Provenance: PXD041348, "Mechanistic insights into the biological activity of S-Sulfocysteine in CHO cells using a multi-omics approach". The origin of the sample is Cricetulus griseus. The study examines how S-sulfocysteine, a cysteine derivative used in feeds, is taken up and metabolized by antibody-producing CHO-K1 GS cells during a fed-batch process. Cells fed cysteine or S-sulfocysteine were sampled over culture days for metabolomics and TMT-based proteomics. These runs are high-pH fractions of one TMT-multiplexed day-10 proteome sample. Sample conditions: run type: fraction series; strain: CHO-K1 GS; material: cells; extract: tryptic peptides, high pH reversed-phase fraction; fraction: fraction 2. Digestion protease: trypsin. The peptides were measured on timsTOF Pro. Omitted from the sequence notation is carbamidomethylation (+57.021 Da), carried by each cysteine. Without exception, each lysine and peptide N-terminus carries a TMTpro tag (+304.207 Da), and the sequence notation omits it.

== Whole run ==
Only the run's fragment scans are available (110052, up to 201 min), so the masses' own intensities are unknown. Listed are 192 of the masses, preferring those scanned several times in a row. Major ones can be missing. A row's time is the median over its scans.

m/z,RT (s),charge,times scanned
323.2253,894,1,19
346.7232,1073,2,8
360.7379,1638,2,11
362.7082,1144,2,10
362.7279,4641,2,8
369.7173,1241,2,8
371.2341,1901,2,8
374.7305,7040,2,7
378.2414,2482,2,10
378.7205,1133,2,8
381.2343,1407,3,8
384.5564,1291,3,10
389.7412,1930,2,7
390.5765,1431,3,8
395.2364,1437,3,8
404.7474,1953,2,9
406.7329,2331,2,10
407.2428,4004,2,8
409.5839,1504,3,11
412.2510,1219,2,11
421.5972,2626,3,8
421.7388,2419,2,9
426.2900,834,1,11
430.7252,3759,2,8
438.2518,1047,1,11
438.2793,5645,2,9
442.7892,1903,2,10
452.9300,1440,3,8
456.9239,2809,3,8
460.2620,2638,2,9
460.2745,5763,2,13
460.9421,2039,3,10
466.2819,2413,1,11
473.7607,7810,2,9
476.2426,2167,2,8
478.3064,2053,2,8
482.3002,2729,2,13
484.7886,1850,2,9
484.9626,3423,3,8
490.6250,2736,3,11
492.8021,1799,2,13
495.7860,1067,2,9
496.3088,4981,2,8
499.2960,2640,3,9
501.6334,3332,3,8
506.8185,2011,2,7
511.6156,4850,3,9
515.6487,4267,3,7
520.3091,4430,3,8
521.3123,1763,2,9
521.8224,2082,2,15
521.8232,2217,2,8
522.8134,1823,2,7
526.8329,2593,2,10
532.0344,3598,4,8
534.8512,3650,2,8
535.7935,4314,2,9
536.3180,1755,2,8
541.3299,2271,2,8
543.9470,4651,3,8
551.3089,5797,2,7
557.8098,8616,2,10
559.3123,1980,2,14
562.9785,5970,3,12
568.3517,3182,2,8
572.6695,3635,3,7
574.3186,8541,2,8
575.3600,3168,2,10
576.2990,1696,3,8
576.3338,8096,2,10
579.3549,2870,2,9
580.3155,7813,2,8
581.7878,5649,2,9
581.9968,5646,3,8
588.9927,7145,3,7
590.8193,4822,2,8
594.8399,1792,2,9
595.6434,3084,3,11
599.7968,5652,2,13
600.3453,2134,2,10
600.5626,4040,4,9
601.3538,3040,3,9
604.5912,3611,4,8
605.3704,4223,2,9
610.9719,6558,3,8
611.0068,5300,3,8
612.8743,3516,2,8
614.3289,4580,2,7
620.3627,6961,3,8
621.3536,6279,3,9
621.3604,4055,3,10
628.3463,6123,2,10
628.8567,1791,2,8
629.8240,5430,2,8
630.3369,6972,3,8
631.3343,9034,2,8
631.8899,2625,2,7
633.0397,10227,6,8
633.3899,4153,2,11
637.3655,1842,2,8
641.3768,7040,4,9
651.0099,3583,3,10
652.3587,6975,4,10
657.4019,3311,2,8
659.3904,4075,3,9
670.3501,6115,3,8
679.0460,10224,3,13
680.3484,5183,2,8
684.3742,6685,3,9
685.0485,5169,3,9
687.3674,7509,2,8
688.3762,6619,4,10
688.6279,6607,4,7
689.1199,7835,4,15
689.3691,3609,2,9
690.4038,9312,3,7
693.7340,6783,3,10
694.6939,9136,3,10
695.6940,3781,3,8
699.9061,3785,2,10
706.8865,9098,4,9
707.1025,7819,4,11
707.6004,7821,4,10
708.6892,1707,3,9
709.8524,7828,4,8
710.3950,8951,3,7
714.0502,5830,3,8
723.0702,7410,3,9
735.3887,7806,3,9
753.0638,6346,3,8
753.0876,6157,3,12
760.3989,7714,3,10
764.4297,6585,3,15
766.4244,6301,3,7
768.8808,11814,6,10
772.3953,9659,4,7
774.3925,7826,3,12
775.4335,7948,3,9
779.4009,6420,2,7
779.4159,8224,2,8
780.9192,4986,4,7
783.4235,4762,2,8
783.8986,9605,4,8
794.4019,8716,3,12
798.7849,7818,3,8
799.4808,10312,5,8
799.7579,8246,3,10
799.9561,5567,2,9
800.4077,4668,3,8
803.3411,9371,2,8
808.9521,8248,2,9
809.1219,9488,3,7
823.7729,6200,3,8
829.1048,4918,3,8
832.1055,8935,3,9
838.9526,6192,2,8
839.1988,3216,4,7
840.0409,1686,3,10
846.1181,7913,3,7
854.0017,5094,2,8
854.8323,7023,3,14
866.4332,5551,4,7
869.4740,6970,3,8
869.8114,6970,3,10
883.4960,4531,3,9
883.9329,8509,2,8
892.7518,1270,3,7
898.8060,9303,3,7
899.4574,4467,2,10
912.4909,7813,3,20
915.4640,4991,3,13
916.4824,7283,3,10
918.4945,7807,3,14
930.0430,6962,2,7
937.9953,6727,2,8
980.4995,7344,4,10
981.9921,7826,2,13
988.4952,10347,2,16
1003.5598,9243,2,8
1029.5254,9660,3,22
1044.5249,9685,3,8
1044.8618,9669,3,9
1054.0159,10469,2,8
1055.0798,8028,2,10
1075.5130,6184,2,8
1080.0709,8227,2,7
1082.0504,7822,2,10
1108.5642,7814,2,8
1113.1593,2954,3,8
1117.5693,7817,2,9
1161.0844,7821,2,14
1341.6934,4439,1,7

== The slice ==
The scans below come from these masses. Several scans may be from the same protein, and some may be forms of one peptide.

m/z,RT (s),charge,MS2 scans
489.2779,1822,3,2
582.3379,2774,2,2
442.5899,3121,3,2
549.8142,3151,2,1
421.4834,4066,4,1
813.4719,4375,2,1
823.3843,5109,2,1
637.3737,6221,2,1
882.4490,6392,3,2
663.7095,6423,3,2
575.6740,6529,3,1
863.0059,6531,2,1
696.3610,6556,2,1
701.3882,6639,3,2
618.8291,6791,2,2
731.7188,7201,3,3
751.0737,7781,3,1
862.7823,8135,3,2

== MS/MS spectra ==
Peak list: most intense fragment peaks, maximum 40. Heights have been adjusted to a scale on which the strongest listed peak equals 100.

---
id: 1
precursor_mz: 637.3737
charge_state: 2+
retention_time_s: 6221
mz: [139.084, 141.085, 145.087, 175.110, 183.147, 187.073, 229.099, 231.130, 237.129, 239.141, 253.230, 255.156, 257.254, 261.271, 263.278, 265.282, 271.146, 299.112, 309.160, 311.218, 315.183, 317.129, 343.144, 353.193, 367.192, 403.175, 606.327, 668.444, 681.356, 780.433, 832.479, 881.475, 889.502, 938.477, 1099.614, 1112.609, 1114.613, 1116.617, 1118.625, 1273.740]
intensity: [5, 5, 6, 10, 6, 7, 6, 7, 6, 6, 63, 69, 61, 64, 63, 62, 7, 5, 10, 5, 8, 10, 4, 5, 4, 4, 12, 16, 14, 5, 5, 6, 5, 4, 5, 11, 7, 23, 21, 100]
Ion assignments: {"y6": 668.44, "b5": 832.48, "b6": 889.50, "b8": 1099.61, "parent": 1273.74}
ID: GEDILGPLR, probability 0.90
Protein: Methionine--tRNA ligase, cytoplasmic (Mars1, G3HW44)

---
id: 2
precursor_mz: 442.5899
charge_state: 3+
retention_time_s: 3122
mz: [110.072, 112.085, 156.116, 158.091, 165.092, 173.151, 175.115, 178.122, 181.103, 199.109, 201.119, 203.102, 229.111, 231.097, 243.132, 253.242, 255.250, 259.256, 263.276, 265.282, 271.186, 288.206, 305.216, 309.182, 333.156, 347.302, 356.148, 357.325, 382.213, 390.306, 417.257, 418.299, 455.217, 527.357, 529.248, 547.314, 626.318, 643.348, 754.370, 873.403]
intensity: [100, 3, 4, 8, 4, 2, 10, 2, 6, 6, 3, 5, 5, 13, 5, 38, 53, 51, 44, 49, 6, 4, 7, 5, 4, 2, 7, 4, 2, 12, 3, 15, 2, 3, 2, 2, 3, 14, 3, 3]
Ion assignments: {"y2": 288.21, "y5": 643.35, "b1": 418.30, "y1-17": 158.09, "y5-17": 626.32, "y6-17": 754.37, "a1": 390.31, "a2": 527.36, "int PEE": 356.15, "immonium H": 110.07, "tag ion": 305.22}
ID: LHQPEEIR, probability 0.90
Protein: nucleoside diphosphate phosphatase (Entpd5, A0A9J7G2G6)

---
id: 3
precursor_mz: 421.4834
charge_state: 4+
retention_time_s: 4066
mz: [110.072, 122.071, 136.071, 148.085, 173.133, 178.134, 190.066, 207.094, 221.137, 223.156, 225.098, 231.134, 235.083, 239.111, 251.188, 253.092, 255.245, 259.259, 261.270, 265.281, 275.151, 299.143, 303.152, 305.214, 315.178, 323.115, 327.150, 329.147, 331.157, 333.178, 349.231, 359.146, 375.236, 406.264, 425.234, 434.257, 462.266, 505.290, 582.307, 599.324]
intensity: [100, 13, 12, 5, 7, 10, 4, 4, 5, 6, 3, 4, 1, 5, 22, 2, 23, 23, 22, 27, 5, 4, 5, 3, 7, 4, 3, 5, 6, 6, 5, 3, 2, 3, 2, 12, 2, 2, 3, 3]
Ion assignments: {"y3": 375.24, "y4": 462.27, "y5": 599.32, "b1": 434.26, "b2": 505.29, "y5-17": 582.31, "a1": 406.26, "immonium H": 110.07, "tag ion": 305.21}
ID: EALTHIDHSLSR, probability 0.90
Protein: Methionine--tRNA ligase, cytoplasmic (Mars1, G3HW44)

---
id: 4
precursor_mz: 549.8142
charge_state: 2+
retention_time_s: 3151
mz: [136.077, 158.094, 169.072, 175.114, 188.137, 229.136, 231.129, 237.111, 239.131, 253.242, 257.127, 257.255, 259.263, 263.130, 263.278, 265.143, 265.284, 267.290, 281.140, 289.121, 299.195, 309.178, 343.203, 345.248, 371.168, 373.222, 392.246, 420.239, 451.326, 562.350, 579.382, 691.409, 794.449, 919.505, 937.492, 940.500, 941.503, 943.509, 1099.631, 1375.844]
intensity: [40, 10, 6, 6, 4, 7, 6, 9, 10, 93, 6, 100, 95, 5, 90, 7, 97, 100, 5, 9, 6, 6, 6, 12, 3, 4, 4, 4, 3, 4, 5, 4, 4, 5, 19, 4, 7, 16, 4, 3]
Ion assignments: no assignments
ID: no peptide assigned

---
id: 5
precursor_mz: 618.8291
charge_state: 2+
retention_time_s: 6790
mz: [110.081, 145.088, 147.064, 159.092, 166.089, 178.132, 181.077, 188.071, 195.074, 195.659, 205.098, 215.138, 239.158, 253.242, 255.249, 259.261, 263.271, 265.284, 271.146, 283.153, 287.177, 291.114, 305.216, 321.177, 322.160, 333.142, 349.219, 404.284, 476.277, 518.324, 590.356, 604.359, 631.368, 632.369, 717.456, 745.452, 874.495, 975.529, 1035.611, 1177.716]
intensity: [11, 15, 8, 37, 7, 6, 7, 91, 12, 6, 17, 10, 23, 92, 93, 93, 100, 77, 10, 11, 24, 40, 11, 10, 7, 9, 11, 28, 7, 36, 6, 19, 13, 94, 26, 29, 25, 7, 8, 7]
Ion assignments: {"y1": 205.10, "b1": 404.28, "b2": 518.32, "b3": 632.37, "b4": 745.45, "b5": 874.50, "b6": 975.53, "a4": 717.46, "immonium W": 159.09, "tag ion": 305.22}
ID: VNNIETGW, probability 0.99
Protein: nucleoside diphosphate phosphatase (Entpd5, A0A9J7G2G6)

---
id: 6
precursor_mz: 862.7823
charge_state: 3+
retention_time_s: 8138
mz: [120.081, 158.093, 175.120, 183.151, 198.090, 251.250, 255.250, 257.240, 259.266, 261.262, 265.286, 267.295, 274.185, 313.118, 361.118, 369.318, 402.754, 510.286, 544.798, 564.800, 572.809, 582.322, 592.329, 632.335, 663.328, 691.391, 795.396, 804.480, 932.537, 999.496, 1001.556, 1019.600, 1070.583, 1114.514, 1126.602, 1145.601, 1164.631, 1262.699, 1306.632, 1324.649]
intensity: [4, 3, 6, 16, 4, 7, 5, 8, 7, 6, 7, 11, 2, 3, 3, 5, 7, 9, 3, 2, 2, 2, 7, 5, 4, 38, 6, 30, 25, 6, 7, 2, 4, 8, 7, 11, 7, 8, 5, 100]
Ion assignments: {"y1": 175.12, "y2": 274.19, "y5": 632.34, "y6": 795.40, "y8": 999.50, "y9": 1114.51, "y11": 1324.65, "b3": 592.33, "b4": 691.39, "b5": 804.48, "b6": 932.54, "b10": 1262.70, "y1-17": 158.09, "y11-18": 1306.63, "b7-18": 1001.56, "b9-18": 1145.60, "immonium F": 120.08}
ID: ASEVLQSSGVPIDGFYTQEVR, probability 0.99
Protein: Nucleoside-triphosphatase C1orf57 (Ntpcr, G3GWZ6)

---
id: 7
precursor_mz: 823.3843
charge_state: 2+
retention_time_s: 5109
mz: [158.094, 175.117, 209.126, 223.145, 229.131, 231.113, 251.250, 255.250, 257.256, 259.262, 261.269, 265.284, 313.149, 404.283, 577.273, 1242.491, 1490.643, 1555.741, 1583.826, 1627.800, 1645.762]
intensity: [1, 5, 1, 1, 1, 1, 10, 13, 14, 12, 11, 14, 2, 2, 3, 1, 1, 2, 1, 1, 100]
Ion assignments: {"y1": 175.12, "y4": 577.27, "y10": 1242.49, "b1": 404.28, "y1-17": 158.09, "parent": 1645.76}
ID: VSCAMTDEICR, probability 0.90
Protein: Mitofusin-1 isoform X1 (Mfn1, A0A9J7F5F1)

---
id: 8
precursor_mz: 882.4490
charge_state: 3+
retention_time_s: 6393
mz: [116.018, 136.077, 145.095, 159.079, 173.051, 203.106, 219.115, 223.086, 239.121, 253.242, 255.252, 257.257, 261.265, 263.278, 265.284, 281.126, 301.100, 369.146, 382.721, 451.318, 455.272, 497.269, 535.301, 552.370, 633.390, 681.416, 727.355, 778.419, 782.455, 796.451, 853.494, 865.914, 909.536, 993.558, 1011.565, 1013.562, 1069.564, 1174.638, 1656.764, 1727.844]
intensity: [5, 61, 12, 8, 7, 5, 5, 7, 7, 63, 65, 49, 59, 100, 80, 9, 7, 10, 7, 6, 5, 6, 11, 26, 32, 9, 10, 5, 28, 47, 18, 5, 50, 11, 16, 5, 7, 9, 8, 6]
Ion assignments: {"y1": 451.32, "y2": 552.37, "y3": 681.42, "y4": 782.46, "y5": 853.49, "y7": 1011.57, "y8": 1174.64, "b3": 633.39, "b4": 796.45, "b5": 909.54, "b6": 1069.56, "y4-18^2": 382.72, "y7-18": 993.56, "immonium Y": 136.08}
ID: NTLYLCGTDEYGTATETK, probability 0.99
Protein: Methionine--tRNA ligase, cytoplasmic (Mars1, G3HW44)

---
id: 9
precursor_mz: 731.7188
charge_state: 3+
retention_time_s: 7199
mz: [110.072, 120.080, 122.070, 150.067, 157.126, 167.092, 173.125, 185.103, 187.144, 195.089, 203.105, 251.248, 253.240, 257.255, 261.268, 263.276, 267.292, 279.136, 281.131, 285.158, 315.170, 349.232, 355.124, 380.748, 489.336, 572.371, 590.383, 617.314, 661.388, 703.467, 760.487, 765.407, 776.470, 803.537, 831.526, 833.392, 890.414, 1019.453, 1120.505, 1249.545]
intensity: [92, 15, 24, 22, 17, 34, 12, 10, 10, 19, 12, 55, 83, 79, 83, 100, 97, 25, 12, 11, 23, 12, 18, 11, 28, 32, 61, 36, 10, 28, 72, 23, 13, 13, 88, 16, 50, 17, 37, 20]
Ion assignments: {"y5": 617.31, "y7": 833.39, "y8": 890.41, "y9": 1019.45, "y10": 1120.51, "y11": 1249.55, "b2": 489.34, "b3": 590.38, "b4": 703.47, "b5": 760.49, "b6": 831.53, "b3-18": 572.37, "int GH-28": 167.09, "int GH": 195.09, "immonium H": 110.07, "immonium F": 120.08}
ID: LATLGALETEGTDGHTFR, probability 0.99
Protein: nucleoside diphosphate phosphatase (Entpd5, A0A9J7G2G6)

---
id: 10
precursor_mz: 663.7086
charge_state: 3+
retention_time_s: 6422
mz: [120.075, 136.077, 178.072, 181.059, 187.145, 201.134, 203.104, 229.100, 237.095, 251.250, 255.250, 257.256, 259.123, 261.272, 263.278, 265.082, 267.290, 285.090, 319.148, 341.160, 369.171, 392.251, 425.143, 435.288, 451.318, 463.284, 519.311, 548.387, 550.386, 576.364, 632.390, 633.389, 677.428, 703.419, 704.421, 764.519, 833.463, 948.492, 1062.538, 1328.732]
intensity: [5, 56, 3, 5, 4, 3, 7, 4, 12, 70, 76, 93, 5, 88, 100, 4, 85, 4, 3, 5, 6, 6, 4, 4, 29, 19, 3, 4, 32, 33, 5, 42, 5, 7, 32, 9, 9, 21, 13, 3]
Ion assignments: {"y1": 451.32, "y2": 550.39, "y4": 764.52, "b1": 392.25, "b2": 463.28, "b3": 576.36, "b4": 633.39, "b5": 704.42, "b6": 833.46, "b7": 948.49, "b8": 1062.54, "a2": 435.29, "immonium Y": 136.08}
ID: SALGAEDNYTLVK, probability 0.99
Protein: Methionine--tRNA ligase, cytoplasmic (Mars1, G3HW44)

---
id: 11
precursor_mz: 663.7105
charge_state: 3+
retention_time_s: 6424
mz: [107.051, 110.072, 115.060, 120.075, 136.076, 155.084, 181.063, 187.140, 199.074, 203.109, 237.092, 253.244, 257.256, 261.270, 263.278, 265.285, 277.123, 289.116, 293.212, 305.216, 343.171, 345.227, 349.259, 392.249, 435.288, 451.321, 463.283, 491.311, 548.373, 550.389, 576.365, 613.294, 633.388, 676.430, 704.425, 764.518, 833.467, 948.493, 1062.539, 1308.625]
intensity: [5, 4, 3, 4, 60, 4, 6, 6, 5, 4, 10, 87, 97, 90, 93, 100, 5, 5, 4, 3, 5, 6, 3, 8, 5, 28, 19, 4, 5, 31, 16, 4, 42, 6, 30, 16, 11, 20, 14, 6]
The same precursor as scan 10 and at about the same time. Recurring here: scan 10's b4, b5, b6, b7, b8, y1, y2 and y4.
Ion assignments: {"y1": 451.32, "y2": 550.39, "y4": 764.52, "b1": 392.25, "b2": 463.28, "b3": 576.37, "b4": 633.39, "b5": 704.43, "b6": 833.47, "b7": 948.49, "b8": 1062.54, "b10-18": 1308.63, "a2": 435.29, "a3": 548.37, "a5": 676.43, "immonium Y": 136.08, "tag ion": 305.22}
ID: SALGAEDNYTLVK, probability 0.99
Protein: Methionine--tRNA ligase, cytoplasmic (Mars1, G3HW44)

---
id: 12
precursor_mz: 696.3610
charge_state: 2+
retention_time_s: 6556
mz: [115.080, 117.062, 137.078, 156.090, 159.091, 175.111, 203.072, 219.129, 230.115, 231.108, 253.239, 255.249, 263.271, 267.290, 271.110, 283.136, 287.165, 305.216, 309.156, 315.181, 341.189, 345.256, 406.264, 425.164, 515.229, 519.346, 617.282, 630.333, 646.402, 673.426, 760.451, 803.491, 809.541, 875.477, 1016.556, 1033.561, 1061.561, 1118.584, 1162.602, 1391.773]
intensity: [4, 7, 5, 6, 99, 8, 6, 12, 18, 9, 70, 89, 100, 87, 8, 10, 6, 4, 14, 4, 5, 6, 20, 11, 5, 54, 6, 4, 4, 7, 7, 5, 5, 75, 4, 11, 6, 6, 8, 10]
Ion assignments: {"y2": 230.12, "b1": 406.26, "b2": 519.35, "b4": 673.43, "b5": 760.45, "b6": 875.48, "b7": 1061.56, "b8": 1162.60, "a7": 1033.56, "immonium W": 159.09, "tag ion": 305.22}
ID: TLPGSDWTPN, probability 0.99
Protein: Methionine--tRNA ligase, cytoplasmic (Mars1, G3HW44)

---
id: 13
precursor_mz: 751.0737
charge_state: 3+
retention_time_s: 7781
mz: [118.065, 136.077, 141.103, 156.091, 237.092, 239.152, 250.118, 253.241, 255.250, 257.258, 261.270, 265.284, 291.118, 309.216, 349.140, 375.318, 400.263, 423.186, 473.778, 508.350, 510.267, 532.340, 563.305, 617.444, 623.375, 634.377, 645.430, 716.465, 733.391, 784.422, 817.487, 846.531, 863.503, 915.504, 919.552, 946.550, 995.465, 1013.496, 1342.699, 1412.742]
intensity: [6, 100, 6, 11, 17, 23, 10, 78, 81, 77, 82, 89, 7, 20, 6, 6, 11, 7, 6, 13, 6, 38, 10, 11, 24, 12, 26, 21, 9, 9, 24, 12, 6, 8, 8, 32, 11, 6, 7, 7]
Ion assignments: {"y2": 508.35, "y3": 623.38, "b2": 532.34, "b3": 645.43, "b4": 716.47, "b6": 946.55, "y7-17^2": 563.31, "a3": 617.44, "immonium Y": 136.08}
ID: NLIATEYLNYEDGK, probability 0.90
Protein: Methionine--tRNA ligase, cytoplasmic (Mars1, G3HW44)

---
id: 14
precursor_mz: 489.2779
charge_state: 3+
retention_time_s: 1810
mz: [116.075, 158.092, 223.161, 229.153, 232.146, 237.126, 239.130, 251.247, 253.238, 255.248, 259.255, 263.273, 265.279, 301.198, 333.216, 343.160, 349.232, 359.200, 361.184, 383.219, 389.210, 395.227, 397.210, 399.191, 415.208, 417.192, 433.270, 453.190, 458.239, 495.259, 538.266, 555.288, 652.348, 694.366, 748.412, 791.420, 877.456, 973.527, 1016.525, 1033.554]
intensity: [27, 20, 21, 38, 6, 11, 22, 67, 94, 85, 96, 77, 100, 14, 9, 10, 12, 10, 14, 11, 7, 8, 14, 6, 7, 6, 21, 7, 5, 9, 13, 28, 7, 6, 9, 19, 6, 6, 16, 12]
Ion assignments: {"y3": 361.18, "y4": 458.24, "y5": 555.29, "y9": 1033.55, "b1": 433.27, "y1-17": 158.09, "y5-17": 538.27, "y6-17": 694.37, "y7-17": 791.42, "y9-17": 1016.53}
ID: QPQPRPPEGR, probability 0.90
Protein: Methionine--tRNA ligase, cytoplasmic (Mars1, G3HW44)

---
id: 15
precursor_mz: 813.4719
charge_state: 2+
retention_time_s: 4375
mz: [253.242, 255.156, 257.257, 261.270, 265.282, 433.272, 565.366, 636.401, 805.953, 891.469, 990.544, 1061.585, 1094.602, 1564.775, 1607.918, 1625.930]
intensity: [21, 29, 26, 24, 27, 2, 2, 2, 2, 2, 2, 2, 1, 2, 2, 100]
Ion assignments: {"y2": 565.37, "y3": 636.40, "y7": 1094.60, "b1": 433.27, "b5": 891.47, "b6": 990.54, "b7": 1061.59, "parent": 1625.93}
ID: QVTEEVANK, probability 0.90
Protein: Mitofusin-1 isoform X1 (Mfn1, A0A9J7F5F1)

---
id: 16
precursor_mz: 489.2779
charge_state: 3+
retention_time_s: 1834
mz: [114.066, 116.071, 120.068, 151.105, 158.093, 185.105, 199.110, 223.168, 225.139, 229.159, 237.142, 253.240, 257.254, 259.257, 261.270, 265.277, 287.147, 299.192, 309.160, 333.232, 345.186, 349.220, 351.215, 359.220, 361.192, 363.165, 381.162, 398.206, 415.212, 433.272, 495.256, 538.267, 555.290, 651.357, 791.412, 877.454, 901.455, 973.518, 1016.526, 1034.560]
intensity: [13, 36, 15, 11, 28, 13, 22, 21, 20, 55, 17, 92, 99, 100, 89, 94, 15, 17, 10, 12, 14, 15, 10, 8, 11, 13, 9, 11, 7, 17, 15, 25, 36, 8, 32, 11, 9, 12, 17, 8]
Ion assignments: {"y5": 555.29, "b1": 433.27, "y1-17": 158.09, "y5-17": 538.27, "y7-17": 791.41, "y9-17": 1016.53}
ID: QPQPRPPEGR, probability 0.60
Protein: Methionine--tRNA ligase, cytoplasmic (Mars1, G3HW44), if the peptide is right

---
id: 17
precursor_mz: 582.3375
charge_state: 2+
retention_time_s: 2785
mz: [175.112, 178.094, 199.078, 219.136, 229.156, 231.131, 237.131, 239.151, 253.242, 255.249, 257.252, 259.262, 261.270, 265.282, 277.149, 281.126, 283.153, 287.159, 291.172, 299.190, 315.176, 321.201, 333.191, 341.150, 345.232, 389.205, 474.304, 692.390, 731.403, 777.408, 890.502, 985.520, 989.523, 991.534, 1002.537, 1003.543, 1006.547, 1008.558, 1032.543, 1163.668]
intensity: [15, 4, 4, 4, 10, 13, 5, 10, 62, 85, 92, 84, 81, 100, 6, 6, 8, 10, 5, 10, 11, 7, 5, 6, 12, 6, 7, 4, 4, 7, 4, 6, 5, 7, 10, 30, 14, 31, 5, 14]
Ion assignments: {"y4": 474.30, "y6": 731.40, "b4": 777.41, "b5": 890.50, "parent": 1163.67}
ID: QQESLVR, probability 0.90
Protein: 2-oxoisovalerate dehydrogenase subunit alpha (Bckdha, A0A8C2MH58)

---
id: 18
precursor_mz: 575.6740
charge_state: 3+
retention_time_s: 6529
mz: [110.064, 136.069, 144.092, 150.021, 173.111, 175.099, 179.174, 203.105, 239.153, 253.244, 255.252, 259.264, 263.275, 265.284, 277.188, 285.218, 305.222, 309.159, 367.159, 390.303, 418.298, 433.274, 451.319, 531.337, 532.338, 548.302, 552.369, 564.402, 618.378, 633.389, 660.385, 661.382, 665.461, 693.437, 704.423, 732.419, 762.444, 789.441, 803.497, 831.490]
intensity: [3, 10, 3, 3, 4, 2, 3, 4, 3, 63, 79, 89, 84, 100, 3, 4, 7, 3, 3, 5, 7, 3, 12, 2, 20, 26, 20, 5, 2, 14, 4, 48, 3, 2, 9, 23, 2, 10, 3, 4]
Ion assignments: {"y1": 451.32, "y2": 552.37, "b1": 418.30, "b2": 532.34, "b3": 661.38, "b4": 732.42, "b5": 831.49, "a1": 390.30, "a3": 633.39, "a4": 704.42, "a5": 803.50}
ID: INEAVNDLTK, probability 0.99
Protein: Tetratricopeptide repeat domain 13 (Ttc13, A0A061IDV8)

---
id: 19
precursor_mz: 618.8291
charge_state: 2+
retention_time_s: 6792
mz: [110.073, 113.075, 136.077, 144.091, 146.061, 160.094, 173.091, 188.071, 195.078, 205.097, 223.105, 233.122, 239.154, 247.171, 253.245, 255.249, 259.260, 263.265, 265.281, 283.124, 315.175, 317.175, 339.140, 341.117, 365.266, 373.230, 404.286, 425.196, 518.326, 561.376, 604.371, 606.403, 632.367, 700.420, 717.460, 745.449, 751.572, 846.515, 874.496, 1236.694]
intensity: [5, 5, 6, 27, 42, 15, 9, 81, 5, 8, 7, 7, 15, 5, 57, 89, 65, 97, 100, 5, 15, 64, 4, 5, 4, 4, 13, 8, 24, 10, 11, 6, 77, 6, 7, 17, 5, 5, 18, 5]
The same precursor as scan 5 and at about the same time. The peaks in common include that scan's b1, b2, b3, b4, b5 and y1.
Ion assignments: {"y1": 205.10, "b1": 404.29, "b2": 518.33, "b3": 632.37, "b4": 745.45, "b5": 874.50, "a3": 604.37, "a4": 717.46}
ID: VNNIETGW, probability 0.99
Protein: nucleoside diphosphate phosphatase (Entpd5, A0A9J7G2G6)

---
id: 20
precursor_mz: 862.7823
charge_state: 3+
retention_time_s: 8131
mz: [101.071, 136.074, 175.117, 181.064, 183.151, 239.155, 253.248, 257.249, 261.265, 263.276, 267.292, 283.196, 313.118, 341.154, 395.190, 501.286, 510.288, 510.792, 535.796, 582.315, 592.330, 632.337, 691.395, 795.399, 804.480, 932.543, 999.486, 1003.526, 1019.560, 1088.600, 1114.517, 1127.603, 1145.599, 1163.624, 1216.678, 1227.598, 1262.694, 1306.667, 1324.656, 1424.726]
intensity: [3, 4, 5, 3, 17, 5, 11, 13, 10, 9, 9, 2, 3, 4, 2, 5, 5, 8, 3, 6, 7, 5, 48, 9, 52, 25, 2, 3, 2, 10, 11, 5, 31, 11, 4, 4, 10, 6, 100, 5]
The same precursor as scan 6 and at about the same time. The peaks in common include scan 6's b6, b10, y1, y5, y6, y8, y9 and y11.
Ion assignments: {"y1": 175.12, "y5": 632.34, "y6": 795.40, "y8": 999.49, "y9": 1114.52, "y10": 1227.60, "y11": 1324.66, "b3": 592.33, "b4": 691.40, "b5": 804.48, "b6": 932.54, "b7": 1019.56, "b9": 1163.62, "b10": 1262.69, "b8-18": 1088.60, "immonium Q": 101.07, "immonium Y": 136.07}
ID: ASEVLQSSGVPIDGFYTQEVR, probability 0.99
Protein: Nucleoside-triphosphatase C1orf57 (Ntpcr, G3GWZ6)

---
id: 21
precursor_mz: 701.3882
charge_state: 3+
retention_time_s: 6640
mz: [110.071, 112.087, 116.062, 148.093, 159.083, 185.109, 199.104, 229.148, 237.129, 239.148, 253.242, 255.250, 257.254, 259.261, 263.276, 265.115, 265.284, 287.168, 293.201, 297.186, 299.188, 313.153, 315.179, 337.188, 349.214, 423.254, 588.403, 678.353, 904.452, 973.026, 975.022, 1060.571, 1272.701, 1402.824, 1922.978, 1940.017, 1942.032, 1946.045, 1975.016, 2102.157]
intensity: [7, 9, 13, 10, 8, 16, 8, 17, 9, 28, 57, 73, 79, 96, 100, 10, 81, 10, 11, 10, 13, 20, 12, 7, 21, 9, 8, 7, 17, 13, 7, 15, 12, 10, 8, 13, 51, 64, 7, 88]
Ion assignments: {"y5": 678.35, "y7": 904.45, "y8": 1060.57, "b3": 588.40, "parent": 2102.16, "immonium R-17": 112.09}
ID: VIALEPDRPEVFEQR, probability 0.90
Protein: Tetratricopeptide repeat domain 13 (Ttc13, A0A061IDV8)

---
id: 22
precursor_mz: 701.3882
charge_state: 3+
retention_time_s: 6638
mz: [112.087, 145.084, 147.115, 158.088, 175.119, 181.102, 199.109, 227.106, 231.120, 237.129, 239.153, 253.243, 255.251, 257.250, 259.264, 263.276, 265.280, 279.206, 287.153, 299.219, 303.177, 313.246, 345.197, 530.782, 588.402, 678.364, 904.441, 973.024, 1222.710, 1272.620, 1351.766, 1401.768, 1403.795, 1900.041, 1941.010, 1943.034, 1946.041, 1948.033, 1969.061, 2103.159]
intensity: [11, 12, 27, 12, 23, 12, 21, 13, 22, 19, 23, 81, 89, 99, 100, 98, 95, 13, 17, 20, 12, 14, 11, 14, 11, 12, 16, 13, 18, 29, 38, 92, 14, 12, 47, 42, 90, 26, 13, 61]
The same precursor as scan 21 and at about the same time. The peaks in common include that scan's b3, y5 and y7.
Ion assignments: {"y1": 175.12, "y2": 303.18, "y5": 678.36, "y7": 904.44, "y8^2": 530.78, "y10": 1272.62, "b3": 588.40, "immonium R-17": 112.09}
ID: VIALEPDRPEVFEQR, probability 0.90
Protein: Tetratricopeptide repeat domain 13 (Ttc13, A0A061IDV8)

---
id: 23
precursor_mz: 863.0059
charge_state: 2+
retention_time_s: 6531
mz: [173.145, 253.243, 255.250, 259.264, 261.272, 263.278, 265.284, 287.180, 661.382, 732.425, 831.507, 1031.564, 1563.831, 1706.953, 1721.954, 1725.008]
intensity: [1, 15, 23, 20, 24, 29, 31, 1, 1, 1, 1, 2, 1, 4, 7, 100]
Ion assignments: {"b3": 661.38, "b4": 732.43, "parent": 1725.01}
ID: INEAVNDLTK, probability 0.60
Protein: Tetratricopeptide repeat domain 13 (Ttc13, A0A061IDV8), if the peptide is right

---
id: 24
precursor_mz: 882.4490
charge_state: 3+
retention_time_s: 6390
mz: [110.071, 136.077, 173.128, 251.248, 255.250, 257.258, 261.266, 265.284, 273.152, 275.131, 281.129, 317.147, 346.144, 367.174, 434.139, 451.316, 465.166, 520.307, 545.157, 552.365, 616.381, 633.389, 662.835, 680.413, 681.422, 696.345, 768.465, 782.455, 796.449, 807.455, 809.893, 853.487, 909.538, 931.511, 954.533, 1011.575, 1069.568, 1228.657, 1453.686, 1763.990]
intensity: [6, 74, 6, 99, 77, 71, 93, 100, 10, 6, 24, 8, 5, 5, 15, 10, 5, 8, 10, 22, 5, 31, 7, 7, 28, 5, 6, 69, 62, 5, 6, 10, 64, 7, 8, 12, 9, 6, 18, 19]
Same precursor as scan 8 and at about the same time. The peaks in common include that scan's b5, b6, y1, y2, y3, y4, y5 and y7.
Ion assignments: {"y1": 451.32, "y2": 552.37, "y3": 681.42, "y4": 782.46, "y5": 853.49, "y6": 954.53, "y7": 1011.58, "b2": 520.31, "b3": 633.39, "b4": 796.45, "b5": 909.54, "b6": 1069.57, "b10-18": 1453.69, "immonium Y": 136.08}
ID: NTLYLCGTDEYGTATETK, probability 0.99
Protein: Methionine--tRNA ligase, cytoplasmic (Mars1, G3HW44)

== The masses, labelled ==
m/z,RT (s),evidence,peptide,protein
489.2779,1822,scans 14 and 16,QPQPRPPEGR,Mars1
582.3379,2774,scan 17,QQESLVR,Bckdha
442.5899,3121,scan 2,LHQPEEIR,Entpd5
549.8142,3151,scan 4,unknown,-
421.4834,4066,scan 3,EALTHIDHSLSR,Mars1
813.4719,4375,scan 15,QVTEEVANK,Mfn1
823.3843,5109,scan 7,VSCAMTDEICR,Mfn1
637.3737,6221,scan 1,GEDILGPLR,Mars1
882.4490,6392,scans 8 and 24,NTLYLCGTDEYGTATETK,Mars1
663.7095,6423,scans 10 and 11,SALGAEDNYTLVK,Mars1
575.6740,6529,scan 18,INEAVNDLTK,Ttc13
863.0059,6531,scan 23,INEAVNDLTK (uncertain),"Ttc13, if the peptide is right"
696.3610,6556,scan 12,TLPGSDWTPN,Mars1
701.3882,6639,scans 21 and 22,VIALEPDRPEVFEQR,Ttc13
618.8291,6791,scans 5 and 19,VNNIETGW,Entpd5
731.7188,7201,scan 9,LATLGALETEGTDGHTFR,Entpd5
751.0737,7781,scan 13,NLIATEYLNYEDGK,Mars1
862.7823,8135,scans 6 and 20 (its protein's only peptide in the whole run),ASEVLQSSGVPIDGFYTQEVR,Ntpcr (rests on one peptide)

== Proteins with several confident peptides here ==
- Scans 1, 3, 8, 10, 11, 12, 13, 14 and 24: 7 peptides of Methionine--tRNA ligase, cytoplasmic (Mars1, G3HW44). These scans cover residues 110-130, 205-214, 304-321, 468-477 and 567-593 of its 908 residues. Scan 16 may belong here too.
- Scans 2, 5, 9 and 19: 3 peptides of nucleoside diphosphate phosphatase (Entpd5, A0A9J7G2G6). These scans cover residues 277-294, 340-347 and 430-437 of its 500 residues.
- Scans 7 and 15: 2 peptides of Mitofusin-1 isoform X1 (Mfn1, A0A9J7F5F1). These scans cover residues 400-419 of its 741 residues.
- Scans 18, 21 and 22: 2 peptides of Tetratricopeptide repeat domain 13 (Ttc13, A0A061IDV8). These scans cover residues 194-208 and 218-227 of its 846 residues. Scan 23 may belong here too.